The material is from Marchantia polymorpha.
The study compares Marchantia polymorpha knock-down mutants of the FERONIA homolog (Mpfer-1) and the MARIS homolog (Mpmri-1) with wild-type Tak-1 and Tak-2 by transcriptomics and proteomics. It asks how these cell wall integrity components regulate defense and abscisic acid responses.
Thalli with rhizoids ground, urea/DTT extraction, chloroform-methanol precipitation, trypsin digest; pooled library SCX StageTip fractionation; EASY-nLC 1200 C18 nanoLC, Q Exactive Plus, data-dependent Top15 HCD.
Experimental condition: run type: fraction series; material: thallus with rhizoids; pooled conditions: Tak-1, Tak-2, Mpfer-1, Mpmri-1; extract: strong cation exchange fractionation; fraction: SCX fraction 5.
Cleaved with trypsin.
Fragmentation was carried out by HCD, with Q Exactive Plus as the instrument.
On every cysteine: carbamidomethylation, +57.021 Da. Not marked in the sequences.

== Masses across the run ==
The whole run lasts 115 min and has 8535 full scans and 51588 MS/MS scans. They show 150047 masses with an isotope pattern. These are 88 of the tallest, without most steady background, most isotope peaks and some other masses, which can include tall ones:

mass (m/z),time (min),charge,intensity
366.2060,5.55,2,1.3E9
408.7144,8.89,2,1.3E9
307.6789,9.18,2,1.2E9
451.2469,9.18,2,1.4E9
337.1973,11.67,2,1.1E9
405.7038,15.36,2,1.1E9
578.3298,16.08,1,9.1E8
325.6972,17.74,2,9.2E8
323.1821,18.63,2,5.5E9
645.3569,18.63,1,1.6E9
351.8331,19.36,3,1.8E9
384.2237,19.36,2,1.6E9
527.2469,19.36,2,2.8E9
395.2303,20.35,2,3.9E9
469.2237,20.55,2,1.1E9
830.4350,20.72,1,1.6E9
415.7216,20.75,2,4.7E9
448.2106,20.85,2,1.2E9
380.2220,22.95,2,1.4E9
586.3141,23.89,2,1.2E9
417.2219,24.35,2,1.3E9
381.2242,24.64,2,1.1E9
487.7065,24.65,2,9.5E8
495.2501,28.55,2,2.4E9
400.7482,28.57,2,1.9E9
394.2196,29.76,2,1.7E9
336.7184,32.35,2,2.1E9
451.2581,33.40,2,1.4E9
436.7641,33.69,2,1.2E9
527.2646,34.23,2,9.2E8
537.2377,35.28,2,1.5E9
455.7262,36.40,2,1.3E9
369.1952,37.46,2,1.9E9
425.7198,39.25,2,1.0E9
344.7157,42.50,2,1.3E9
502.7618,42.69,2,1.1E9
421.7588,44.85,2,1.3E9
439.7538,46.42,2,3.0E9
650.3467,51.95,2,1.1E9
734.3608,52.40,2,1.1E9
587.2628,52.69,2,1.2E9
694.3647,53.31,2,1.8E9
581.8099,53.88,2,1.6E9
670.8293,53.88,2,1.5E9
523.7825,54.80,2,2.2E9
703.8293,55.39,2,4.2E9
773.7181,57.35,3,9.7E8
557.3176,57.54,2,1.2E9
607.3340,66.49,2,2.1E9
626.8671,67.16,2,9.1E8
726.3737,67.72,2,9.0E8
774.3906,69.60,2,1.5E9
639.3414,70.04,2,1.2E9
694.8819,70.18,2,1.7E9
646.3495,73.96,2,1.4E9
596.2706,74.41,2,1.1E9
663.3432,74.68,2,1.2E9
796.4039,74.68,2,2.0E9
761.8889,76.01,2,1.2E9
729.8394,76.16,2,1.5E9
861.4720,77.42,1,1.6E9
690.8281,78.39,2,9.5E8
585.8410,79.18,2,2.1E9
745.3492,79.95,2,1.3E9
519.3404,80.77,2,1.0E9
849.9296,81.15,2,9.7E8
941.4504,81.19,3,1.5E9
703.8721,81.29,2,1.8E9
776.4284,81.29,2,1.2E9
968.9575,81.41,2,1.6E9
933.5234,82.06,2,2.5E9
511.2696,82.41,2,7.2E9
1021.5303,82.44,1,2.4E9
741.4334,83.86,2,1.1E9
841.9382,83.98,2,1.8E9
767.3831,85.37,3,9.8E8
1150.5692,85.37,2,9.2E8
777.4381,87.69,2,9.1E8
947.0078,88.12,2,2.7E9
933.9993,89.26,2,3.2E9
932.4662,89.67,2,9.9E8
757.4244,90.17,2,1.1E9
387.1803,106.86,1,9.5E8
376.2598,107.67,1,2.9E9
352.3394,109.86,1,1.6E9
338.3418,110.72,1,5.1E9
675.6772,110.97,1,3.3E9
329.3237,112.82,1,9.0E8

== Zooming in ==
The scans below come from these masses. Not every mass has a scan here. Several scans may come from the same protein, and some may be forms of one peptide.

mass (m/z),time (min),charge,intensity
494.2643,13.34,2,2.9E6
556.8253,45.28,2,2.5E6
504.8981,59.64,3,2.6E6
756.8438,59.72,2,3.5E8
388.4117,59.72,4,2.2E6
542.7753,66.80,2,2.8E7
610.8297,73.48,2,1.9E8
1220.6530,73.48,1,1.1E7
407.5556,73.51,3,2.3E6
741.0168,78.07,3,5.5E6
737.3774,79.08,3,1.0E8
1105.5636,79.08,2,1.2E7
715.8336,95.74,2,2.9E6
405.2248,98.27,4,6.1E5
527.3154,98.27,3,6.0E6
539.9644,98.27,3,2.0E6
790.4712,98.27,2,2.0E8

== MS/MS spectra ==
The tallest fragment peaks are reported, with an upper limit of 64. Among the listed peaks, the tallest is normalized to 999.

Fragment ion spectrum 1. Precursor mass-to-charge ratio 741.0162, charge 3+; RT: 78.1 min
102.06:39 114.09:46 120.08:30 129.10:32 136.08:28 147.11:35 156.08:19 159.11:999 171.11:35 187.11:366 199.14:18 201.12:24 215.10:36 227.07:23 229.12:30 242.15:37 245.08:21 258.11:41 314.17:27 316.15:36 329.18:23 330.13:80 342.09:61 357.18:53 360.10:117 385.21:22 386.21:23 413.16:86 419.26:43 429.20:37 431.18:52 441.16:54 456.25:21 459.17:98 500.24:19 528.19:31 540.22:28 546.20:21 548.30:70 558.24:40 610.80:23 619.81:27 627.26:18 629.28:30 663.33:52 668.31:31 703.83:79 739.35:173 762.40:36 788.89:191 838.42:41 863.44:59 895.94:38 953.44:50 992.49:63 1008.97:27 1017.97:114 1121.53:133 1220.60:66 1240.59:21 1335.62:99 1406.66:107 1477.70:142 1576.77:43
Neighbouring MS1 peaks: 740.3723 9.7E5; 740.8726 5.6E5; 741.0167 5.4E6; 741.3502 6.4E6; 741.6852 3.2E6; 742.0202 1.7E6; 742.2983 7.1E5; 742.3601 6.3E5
Ion assignments: y1 at 147.11, y4 at 419.26, y5 at 548.30, y6 at 663.33, y7 at 762.40, y8 at 863.44, y9 at 992.49, y10 at 1121.53, y11 at 1220.60, y11²⁺ at 610.80, y12 at 1335.62, y12²⁺ at 668.31, y13 at 1406.66, y13²⁺ at 703.83, y14 at 1477.70, y14²⁺ at 739.35, y15 at 1576.77, y15²⁺ at 788.89, y16²⁺ at 838.42, y17²⁺ at 895.94, y18²⁺ at 953.44, y19²⁺ at 1017.97, b2 at 187.11, b3 at 316.15, b4 at 431.18, b5 at 546.20, y1-H2O at 129.10, y19-H2O²⁺ at 1008.97, b4-H2O at 413.16, b5-H2O at 528.19, b6-H2O at 627.26, a2 at 159.11, int. VA at 171.11, int. VV at 199.14, int. TV at 201.12, int. DV at 215.10, int. ED-H2O at 227.07, int. VE at 229.12, int. VAA at 242.15, int. ED at 245.08, int. AAD at 258.11, int. DVV at 314.17, int. DDV at 330.13, int. EDD-H2O at 342.09, int. VAAD at 357.18, int. EDD at 360.10, int. DVVA at 385.21, int. DDVV at 429.20, int. VEDD at 459.17, Imm-E at 102.06
Likeliest peptide: SVEDDVVAADVEETVDEGSKK
Confidence: confident, 99%

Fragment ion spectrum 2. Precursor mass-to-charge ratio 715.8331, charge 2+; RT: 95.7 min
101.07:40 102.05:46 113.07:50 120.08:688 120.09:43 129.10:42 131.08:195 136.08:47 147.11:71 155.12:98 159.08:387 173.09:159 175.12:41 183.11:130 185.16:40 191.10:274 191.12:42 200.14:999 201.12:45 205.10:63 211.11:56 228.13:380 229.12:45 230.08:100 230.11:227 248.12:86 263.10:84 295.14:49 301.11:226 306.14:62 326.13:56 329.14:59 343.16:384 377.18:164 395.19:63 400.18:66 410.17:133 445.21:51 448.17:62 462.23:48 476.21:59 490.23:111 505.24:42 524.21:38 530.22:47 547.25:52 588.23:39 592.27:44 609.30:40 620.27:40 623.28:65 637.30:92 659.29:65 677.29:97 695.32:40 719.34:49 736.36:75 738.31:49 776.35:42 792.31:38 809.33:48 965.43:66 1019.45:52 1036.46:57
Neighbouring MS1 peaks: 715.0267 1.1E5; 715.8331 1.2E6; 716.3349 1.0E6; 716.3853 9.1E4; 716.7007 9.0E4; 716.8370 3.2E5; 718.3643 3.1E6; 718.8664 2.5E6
Ion assignments: y2 at 191.10, y3 at 248.12, y4 at 395.19, b2 at 228.13, b3 at 343.16, b4 at 490.23, b5 at 637.30, b6 at 736.36, b8 at 965.43, b9 at 1036.46, y2-H2O at 173.09, y3-H2O at 230.11, y4-H2O at 377.18, y7-H2O at 677.29, y8-H2O at 776.35, b2-NH3 at 211.11, b3-NH3 at 326.13, b5-NH3 at 620.27, b6-NH3 at 719.34, b9-NH3 at 1019.45, a2 at 200.14, a4 at 462.23, a5 at 609.30, int. GT-CO at 131.08, int. GT at 159.08, int. ID-CO at 201.12, int. FG at 205.10, int. ID at 229.12, int. ND at 230.08, int. DF at 263.10, int. FF at 295.14, int. NDA at 301.11, int. FGT at 306.14, int. VND at 329.14, int. VNDA at 400.18, int. DFF at 410.17, int. FVND at 476.21, Imm-F at 120.08
Likeliest peptide: NIDFFVNDAFGTA
Confidence: confident, 99%

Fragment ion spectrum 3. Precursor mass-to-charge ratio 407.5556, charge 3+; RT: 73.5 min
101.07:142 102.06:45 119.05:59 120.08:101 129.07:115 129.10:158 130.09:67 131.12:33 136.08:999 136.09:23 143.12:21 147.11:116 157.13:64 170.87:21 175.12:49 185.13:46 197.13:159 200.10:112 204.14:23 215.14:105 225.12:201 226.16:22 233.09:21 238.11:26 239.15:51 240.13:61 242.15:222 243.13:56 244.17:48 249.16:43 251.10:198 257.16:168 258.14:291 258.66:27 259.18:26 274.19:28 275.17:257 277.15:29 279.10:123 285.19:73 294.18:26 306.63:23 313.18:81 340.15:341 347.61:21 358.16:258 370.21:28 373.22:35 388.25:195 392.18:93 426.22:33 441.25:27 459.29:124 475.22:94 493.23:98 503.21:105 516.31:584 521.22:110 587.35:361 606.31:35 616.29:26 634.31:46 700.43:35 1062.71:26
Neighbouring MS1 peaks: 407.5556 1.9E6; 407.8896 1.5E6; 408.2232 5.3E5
Ion assignments: y1 at 147.11, y2 at 275.17, y3 at 388.25, y4 at 459.29, y5 at 516.31, y5²⁺ at 258.66, y6 at 587.35, y6²⁺ at 294.18, y7 at 700.43, b2 at 243.13, b3 at 358.16, b4 at 521.22, b5 at 634.31, y1-H2O at 129.10, y1-NH3 at 130.09, y2-H2O at 257.16, y2-NH3 at 258.14, b2-H2O at 225.12, b3-H2O at 340.15, b4-H2O at 503.21, b5-H2O at 616.29, a1 at 102.06, a2 at 215.14, a4 at 493.23, int. AG at 129.07, int. LA-CO at 157.13, int. LA at 185.13, int. AGA at 200.10, int. IQ at 242.15, int. YL-CO at 249.16, int. DY-CO at 251.10, int. YL at 277.15, int. DY at 279.10, int. AIQ at 313.18, int. GAIQ at 370.21, int. LDY at 392.18, Imm-Q at 101.07, Imm-Y at 136.08
Likeliest peptide: ELDYLAGAIQK
Confidence: confident, 99%

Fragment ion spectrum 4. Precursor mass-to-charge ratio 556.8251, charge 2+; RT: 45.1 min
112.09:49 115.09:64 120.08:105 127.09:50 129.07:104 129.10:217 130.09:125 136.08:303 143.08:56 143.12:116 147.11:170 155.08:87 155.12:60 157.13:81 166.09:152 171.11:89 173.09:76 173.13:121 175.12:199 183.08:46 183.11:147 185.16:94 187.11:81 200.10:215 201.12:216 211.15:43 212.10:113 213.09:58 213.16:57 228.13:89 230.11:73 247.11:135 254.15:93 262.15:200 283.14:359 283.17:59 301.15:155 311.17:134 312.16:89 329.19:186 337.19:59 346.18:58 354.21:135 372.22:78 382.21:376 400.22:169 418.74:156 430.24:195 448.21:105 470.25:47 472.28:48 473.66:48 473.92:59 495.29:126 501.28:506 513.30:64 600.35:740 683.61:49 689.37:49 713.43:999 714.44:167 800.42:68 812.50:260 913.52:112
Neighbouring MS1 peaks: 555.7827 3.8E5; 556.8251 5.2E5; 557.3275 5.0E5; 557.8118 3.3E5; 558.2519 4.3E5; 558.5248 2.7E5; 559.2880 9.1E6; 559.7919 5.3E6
Ion assignments: y1 at 175.12, y3 at 329.19, y4 at 430.24, y5 at 501.28, y6 at 600.35, y7 at 713.43, y8 at 812.50, b2 at 129.07, b3 at 200.10, b4 at 301.15, b5 at 400.22, b6 at 513.30, y3-NH3 at 312.16, b4-H2O at 283.14, b5-H2O at 382.21, b6-H2O at 495.29, a5 at 372.22, int. PG-CO at 127.09, int. VA-CO at 143.12, int. PG at 155.08, int. VA at 171.11, int. AT at 173.09, int. TV-CO at 173.13, int. TV-H2O at 183.11, int. VI-CO at 185.16, int. TV at 201.12, int. GAT-H2O at 212.10, int. VI at 213.16, int. GAT at 230.11, Imm-R-NH3 at 112.09
Likeliest peptide: AGATVIVATPGR
Confidence: confident, 99%

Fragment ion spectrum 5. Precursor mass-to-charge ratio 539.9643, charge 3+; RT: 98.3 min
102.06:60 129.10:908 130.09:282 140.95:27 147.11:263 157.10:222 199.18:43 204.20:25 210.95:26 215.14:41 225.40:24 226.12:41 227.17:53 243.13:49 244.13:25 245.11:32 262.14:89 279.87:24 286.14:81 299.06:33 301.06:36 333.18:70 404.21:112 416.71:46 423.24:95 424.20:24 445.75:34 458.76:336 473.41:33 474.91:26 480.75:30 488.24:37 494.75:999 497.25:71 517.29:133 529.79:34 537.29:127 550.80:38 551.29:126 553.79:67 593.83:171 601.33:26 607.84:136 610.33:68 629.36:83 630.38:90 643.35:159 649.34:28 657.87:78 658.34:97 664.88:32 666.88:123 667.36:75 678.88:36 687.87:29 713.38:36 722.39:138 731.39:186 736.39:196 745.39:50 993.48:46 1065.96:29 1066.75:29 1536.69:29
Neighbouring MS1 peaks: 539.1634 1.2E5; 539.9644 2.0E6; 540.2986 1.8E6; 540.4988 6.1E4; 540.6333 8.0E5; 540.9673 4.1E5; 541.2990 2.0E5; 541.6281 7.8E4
Ion assignments: y1 at 147.11, y2 at 262.14, y3 at 333.18, y4 at 404.21, y5 at 517.29, y6 at 630.38, y9 at 993.48, y9²⁺ at 497.25, y10²⁺ at 553.79, y11²⁺ at 610.33, y12²⁺ at 666.88, y13²⁺ at 731.39, b2 at 157.10, b3 at 286.14, y1-NH3 at 130.09, y2-H2O at 244.13, y2-NH3 at 245.11, y9-H2O²⁺ at 488.24, y11-H2O²⁺ at 601.33, y12-H2O²⁺ at 657.87, y13-H2O²⁺ at 722.39, a2 at 129.10, int. LI-CO at 199.18, int. EL-CO at 215.14, int. LI at 227.17, int. EL at 243.13, Imm-E at 102.06
Likeliest peptide: GVELILPIDILAADK + a calcium ion in place of two protons (+37.947 Da) (site open)
Confidence: probable, 90%

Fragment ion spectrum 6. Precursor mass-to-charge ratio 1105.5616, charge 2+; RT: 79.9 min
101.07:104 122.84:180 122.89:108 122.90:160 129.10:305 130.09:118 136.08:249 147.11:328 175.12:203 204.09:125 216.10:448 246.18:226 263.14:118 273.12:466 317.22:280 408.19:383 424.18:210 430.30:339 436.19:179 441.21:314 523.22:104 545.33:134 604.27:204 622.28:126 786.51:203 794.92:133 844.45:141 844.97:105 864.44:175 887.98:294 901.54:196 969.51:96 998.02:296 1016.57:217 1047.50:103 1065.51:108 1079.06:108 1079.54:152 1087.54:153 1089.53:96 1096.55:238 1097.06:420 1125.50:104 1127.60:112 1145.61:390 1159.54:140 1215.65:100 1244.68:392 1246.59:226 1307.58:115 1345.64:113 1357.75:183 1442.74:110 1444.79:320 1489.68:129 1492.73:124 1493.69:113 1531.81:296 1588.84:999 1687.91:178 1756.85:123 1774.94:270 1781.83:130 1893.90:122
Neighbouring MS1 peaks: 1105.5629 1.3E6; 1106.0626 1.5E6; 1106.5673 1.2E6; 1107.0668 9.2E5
Ion assignments: y1 at 147.11, y2 at 246.18, y3 at 317.22, y4 at 430.30, y5 at 545.33, y7 at 786.51, y8 at 901.54, y9 at 1016.57, y10 at 1145.61, y11 at 1244.68, y12 at 1357.75, y13 at 1444.79, y14 at 1531.81, y15 at 1588.84, y15²⁺ at 794.92, y16 at 1687.91, y16²⁺ at 844.45, y17 at 1774.94, y17²⁺ at 887.98, y18²⁺ at 969.51, y19²⁺ at 998.02, b2 at 216.10, b3 at 273.12, b4 at 436.19, b5 at 523.22, b6 at 622.28, b11 at 1065.51, b18 at 1893.90, y1-H2O at 129.10, y1-NH3 at 130.09, y10-H2O at 1127.60, b6-H2O at 604.27, b11-H2O at 1047.50, a4 at 408.19, prec-H2O²⁺ at 1096.55, prec-NH3²⁺ at 1097.06, Imm-Q at 101.07, Imm-Y at 136.08
Likeliest peptide: SQGYSVGSSLVEDDKLDLAVK
Confidence: confident, 99%

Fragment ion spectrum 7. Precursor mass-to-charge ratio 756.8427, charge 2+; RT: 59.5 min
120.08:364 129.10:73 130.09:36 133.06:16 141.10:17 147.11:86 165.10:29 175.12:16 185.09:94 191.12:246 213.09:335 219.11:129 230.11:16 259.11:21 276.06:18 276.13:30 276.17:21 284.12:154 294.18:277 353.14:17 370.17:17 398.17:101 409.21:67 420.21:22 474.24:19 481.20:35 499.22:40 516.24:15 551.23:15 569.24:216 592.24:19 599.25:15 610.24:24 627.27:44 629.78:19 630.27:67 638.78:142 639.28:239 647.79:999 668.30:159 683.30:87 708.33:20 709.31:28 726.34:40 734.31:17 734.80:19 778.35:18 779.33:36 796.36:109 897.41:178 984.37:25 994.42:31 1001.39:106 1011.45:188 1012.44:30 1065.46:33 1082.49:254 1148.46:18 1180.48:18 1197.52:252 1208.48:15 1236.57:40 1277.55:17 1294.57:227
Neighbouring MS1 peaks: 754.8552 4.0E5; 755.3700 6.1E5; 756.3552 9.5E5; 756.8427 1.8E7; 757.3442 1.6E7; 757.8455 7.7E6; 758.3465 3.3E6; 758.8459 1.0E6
Ion assignments: y1 at 147.11, y2 at 294.18, y3 at 409.21, y4 at 569.24, y5 at 668.30, y6 at 796.36, y7 at 897.41, y8 at 1011.45, y9 at 1082.49, y10 at 1197.52, y11 at 1294.57, y11²⁺ at 647.79, y12²⁺ at 683.30, b2 at 219.11, y1-H2O at 129.10, y1-NH3 at 130.09, y2-H2O at 276.17, y4-H2O at 551.23, y6-H2O at 778.35, y6-NH3 at 779.33, y8-NH3 at 994.42, y9-NH3 at 1065.46, y11-NH3 at 1277.55, y11-H2O²⁺ at 638.78, y11-NH3²⁺ at 639.28, a2 at 191.12, int. PD-CO at 185.09, int. PD at 213.09, int. TQ at 230.11, int. CD at 276.06, int. APD at 284.12, int. PDAN at 398.17, int. PDANT at 499.22, int. PDANTQ at 627.27, Imm-F at 120.08
Likeliest peptide: FAPDANTQVCDFK
Confidence: confident, 99%

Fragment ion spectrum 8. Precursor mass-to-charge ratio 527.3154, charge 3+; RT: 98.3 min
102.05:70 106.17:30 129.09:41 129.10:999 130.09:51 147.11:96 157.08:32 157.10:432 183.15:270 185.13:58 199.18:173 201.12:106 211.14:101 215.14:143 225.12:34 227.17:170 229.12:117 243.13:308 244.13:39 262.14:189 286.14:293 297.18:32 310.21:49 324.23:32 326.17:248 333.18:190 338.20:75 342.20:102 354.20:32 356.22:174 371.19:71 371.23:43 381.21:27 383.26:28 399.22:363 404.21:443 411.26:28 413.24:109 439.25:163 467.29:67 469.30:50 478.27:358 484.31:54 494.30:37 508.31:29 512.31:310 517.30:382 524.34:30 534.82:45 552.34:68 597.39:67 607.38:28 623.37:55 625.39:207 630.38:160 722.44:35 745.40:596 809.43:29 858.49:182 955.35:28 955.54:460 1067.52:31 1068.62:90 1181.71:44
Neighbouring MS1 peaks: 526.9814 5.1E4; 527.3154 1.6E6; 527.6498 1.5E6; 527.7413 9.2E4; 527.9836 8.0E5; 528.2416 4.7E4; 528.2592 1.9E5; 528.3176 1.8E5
Compared with scan 5, this peptide measures about 37.95 Da lighter. Shared peaks include that scan's b2, b3, y1, y2, y3, y4, y5 and y6. Shifted by that mass, divided by the ion's charge: scan 5's y9 to 955.54, y9²⁺ to 478.27, y10²⁺ to 534.82.
Ion assignments: y1 at 147.11, y2 at 262.14, y3 at 333.18, y4 at 404.21, y5 at 517.30, y6 at 630.38, y7 at 745.40, y8 at 858.49, y9 at 955.54, y9²⁺ at 478.27, y10 at 1068.62, y10²⁺ at 534.82, y11 at 1181.71, y14³⁺ at 508.31, b2 at 157.10, b3 at 286.14, b4 at 399.22, b5 at 512.31, b6 at 625.39, b7 at 722.44, y1-NH3 at 130.09, b4-H2O at 381.21, b5-H2O at 494.30, b6-H2O at 607.38, a2 at 129.10, a4 at 371.23, a5 at 484.31, a6 at 597.39, int. LP-CO at 183.15, int. LA at 185.13, int. LI-CO at 199.18, int. VE-CO at 201.12, int. LP at 211.14, int. EL-CO at 215.14, int. EL-H2O at 225.12, int. LI at 227.17, int. VE at 229.12, int. EL at 243.13, int. ILP at 324.23, int. PID at 326.17, int. ELI-H2O at 338.20, int. VEL at 342.20, int. ELI at 356.22, int. LAAD at 371.19, int. DILA at 413.24, int. LPID at 439.25, int. ELIL at 469.30, int. PIDIL at 552.34, int. PIDILA at 623.37, Imm-E at 102.05
Likeliest peptide: GVELILPIDILAADK
Confidence: confident, 99%

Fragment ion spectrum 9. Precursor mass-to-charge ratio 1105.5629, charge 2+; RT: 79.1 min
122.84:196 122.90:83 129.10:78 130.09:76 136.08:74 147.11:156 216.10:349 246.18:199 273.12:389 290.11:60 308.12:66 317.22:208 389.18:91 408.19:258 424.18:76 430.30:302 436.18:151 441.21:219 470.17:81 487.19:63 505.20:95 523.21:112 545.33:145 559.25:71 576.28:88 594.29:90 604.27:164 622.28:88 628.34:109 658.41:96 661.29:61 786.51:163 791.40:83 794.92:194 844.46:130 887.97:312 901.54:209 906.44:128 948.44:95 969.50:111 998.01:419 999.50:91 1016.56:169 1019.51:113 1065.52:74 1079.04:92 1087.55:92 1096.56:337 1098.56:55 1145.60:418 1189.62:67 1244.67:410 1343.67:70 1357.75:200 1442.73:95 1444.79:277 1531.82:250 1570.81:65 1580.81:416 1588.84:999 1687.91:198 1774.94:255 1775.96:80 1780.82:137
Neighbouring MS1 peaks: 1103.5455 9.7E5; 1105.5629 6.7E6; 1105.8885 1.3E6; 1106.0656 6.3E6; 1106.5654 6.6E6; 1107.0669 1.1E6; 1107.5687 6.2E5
The same precursor as scan 6. Shared peaks include that scan's y15, y15²⁺, y16, y16²⁺, y17, y17²⁺, y18²⁺ and y19²⁺.
Ion assignments: y1 at 147.11, y2 at 246.18, y3 at 317.22, y4 at 430.30, y5 at 545.33, y6 at 658.41, y7 at 786.51, y8 at 901.54, y9 at 1016.56, y10 at 1145.60, y11 at 1244.67, y12 at 1357.75, y13 at 1444.79, y14 at 1531.82, y15 at 1588.84, y15²⁺ at 794.92, y16 at 1687.91, y16²⁺ at 844.46, y17 at 1774.94, y17²⁺ at 887.97, y18²⁺ at 969.50, y19²⁺ at 998.01, b2 at 216.10, b3 at 273.12, b4 at 436.18, b5 at 523.21, b6 at 622.28, b11 at 1065.52, b17 at 1780.82, y1-H2O at 129.10, y1-NH3 at 130.09, y15-H2O at 1570.81, b5-H2O at 505.20, b6-H2O at 604.27, b7-H2O at 661.29, b10-H2O at 948.44, a4 at 408.19, a6 at 594.29, prec-H2O²⁺ at 1096.56, int. GYS-H2O at 290.11, int. GYS at 308.12, Imm-Y at 136.08
Likeliest peptide: SQGYSVGSSLVEDDKLDLAVK
Confidence: confident, 99%

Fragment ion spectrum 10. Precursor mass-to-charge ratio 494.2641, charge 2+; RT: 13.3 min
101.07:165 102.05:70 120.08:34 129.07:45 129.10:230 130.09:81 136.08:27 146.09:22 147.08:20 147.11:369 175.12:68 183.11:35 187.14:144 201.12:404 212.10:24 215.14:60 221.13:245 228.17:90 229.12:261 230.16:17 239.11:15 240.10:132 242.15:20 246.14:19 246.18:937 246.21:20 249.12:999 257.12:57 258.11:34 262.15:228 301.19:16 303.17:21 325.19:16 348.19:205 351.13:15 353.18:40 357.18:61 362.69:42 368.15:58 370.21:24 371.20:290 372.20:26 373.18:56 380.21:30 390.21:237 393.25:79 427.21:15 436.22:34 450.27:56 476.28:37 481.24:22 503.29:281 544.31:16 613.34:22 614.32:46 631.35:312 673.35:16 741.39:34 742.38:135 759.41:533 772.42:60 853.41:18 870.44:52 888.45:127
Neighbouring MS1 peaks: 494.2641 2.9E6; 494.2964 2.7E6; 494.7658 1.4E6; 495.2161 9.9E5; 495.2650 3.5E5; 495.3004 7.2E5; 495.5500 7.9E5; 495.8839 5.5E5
Ion assignments: y1 at 175.12, y2 at 262.15, y3 at 390.21, y4 at 503.29, y5 at 631.35, y6 at 759.41, y6²⁺ at 380.21, y7 at 888.45, b2 at 229.12, b3 at 357.18, y3-H2O at 372.20, y3-NH3 at 373.18, y5-H2O at 613.34, y5-NH3 at 614.32, y6-H2O at 741.39, y6-NH3 at 742.38, y6-H2O²⁺ at 371.20, y7-H2O at 870.44, y7-NH3²⁺ at 436.22, a2 at 201.12, int. EQ-H2O at 240.10, int. QL at 242.15, int. QQ at 257.12, int. EQ at 258.11, int. QQL at 370.21, Imm-Q at 101.07, Imm-E at 102.05
Likeliest peptide: VEQQLQSR
Confidence: confident, 99%

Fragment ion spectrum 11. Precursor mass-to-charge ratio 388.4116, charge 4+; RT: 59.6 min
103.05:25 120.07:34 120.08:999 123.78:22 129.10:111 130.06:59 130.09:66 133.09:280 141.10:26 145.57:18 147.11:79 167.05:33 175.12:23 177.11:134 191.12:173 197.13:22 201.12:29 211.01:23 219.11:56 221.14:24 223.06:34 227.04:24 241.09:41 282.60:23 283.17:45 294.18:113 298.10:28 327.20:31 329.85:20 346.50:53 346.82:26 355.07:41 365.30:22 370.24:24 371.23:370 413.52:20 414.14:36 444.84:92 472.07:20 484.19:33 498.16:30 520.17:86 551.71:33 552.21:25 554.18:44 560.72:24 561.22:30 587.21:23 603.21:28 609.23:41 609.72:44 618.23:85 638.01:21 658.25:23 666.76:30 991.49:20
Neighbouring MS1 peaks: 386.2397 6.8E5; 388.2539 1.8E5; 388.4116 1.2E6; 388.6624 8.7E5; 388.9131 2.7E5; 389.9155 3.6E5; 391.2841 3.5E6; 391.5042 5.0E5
Ion assignments: y1 at 147.11, y2 at 294.18, y9²⁺ at 560.72, y10²⁺ at 618.23, y11²⁺ at 666.76, b2 at 219.11, y1-H2O at 129.10, y1-NH3 at 130.09, y9-H2O²⁺ at 551.71, y9-NH3²⁺ at 552.21, y10-H2O²⁺ at 609.23, y10-NH3²⁺ at 609.72, y11-NH3²⁺ at 658.25, a2 at 191.12, Imm-F at 120.08
Likeliest peptide: FAPDANTQVCDFK and a calcium ion in place of two protons (+37.947 Da), position not fixed by the fragments
Confidence: possible, 40%

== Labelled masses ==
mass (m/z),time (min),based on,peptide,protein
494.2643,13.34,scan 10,VEQQLQSR,RNA helicase (A0A176WLM4)
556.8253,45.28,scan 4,AGATVIVATPGR,RNA helicase (A0A176WLM4)
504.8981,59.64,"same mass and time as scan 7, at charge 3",FAPDANTQVCDFK,Phosphoglycerate kinase (A0A176VXE6)
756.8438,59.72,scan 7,FAPDANTQVCDFK,Phosphoglycerate kinase (A0A176VXE6)
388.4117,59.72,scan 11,FAPDANTQVCDFK + a calcium ion in place of two protons (+37.947 Da) (site open) (only a guess),"Phosphoglycerate kinase (A0A176VXE6), if the peptide is right"
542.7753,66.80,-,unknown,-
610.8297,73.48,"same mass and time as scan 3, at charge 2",ELDYLAGAIQK,Phosphoglycerate kinase (A0A176VXE6)
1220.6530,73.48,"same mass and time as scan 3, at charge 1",ELDYLAGAIQK,Phosphoglycerate kinase (A0A176VXE6)
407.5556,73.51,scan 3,ELDYLAGAIQK,Phosphoglycerate kinase (A0A176VXE6)
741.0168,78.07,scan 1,SVEDDVVAADVEETVDEGSKK,RNA helicase (A0A176WLM4)
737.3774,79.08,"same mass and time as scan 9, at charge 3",SQGYSVGSSLVEDDKLDLAVK,Phosphoglycerate kinase (A0A176VXE6)
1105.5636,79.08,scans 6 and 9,SQGYSVGSSLVEDDKLDLAVK,Phosphoglycerate kinase (A0A176VXE6)
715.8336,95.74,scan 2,NIDFFVNDAFGTA,Phosphoglycerate kinase (A0A176VXE6)
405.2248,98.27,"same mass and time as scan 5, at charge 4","GVELILPIDILAADK plus a calcium ion in place of two protons (+37.947 Da), site not determined",Phosphoglycerate kinase (A0A176VXE6)
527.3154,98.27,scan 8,GVELILPIDILAADK,Phosphoglycerate kinase (A0A176VXE6)
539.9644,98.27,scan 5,"GVELILPIDILAADK plus a calcium ion in place of two protons (+37.947 Da), site not determined",Phosphoglycerate kinase (A0A176VXE6)
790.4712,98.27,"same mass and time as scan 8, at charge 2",GVELILPIDILAADK,Phosphoglycerate kinase (A0A176VXE6)

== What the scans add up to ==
- Scans 1, 4 and 10: 3 peptides of RNA helicase (AXG93_1467s1250, A0A176WLM4). These scans cover residues 23-43, 266-277 and 408-415 of its 562 residues.
- Scans 2, 3, 5, 6, 7, 8 and 9: 5 peptides of Phosphoglycerate kinase (AXG93_1543s1030, A0A176VXE6). These scans cover residues 238-250, 276-286, 330-350 and 359-386 of its 502 residues. Scan 11 may belong here too.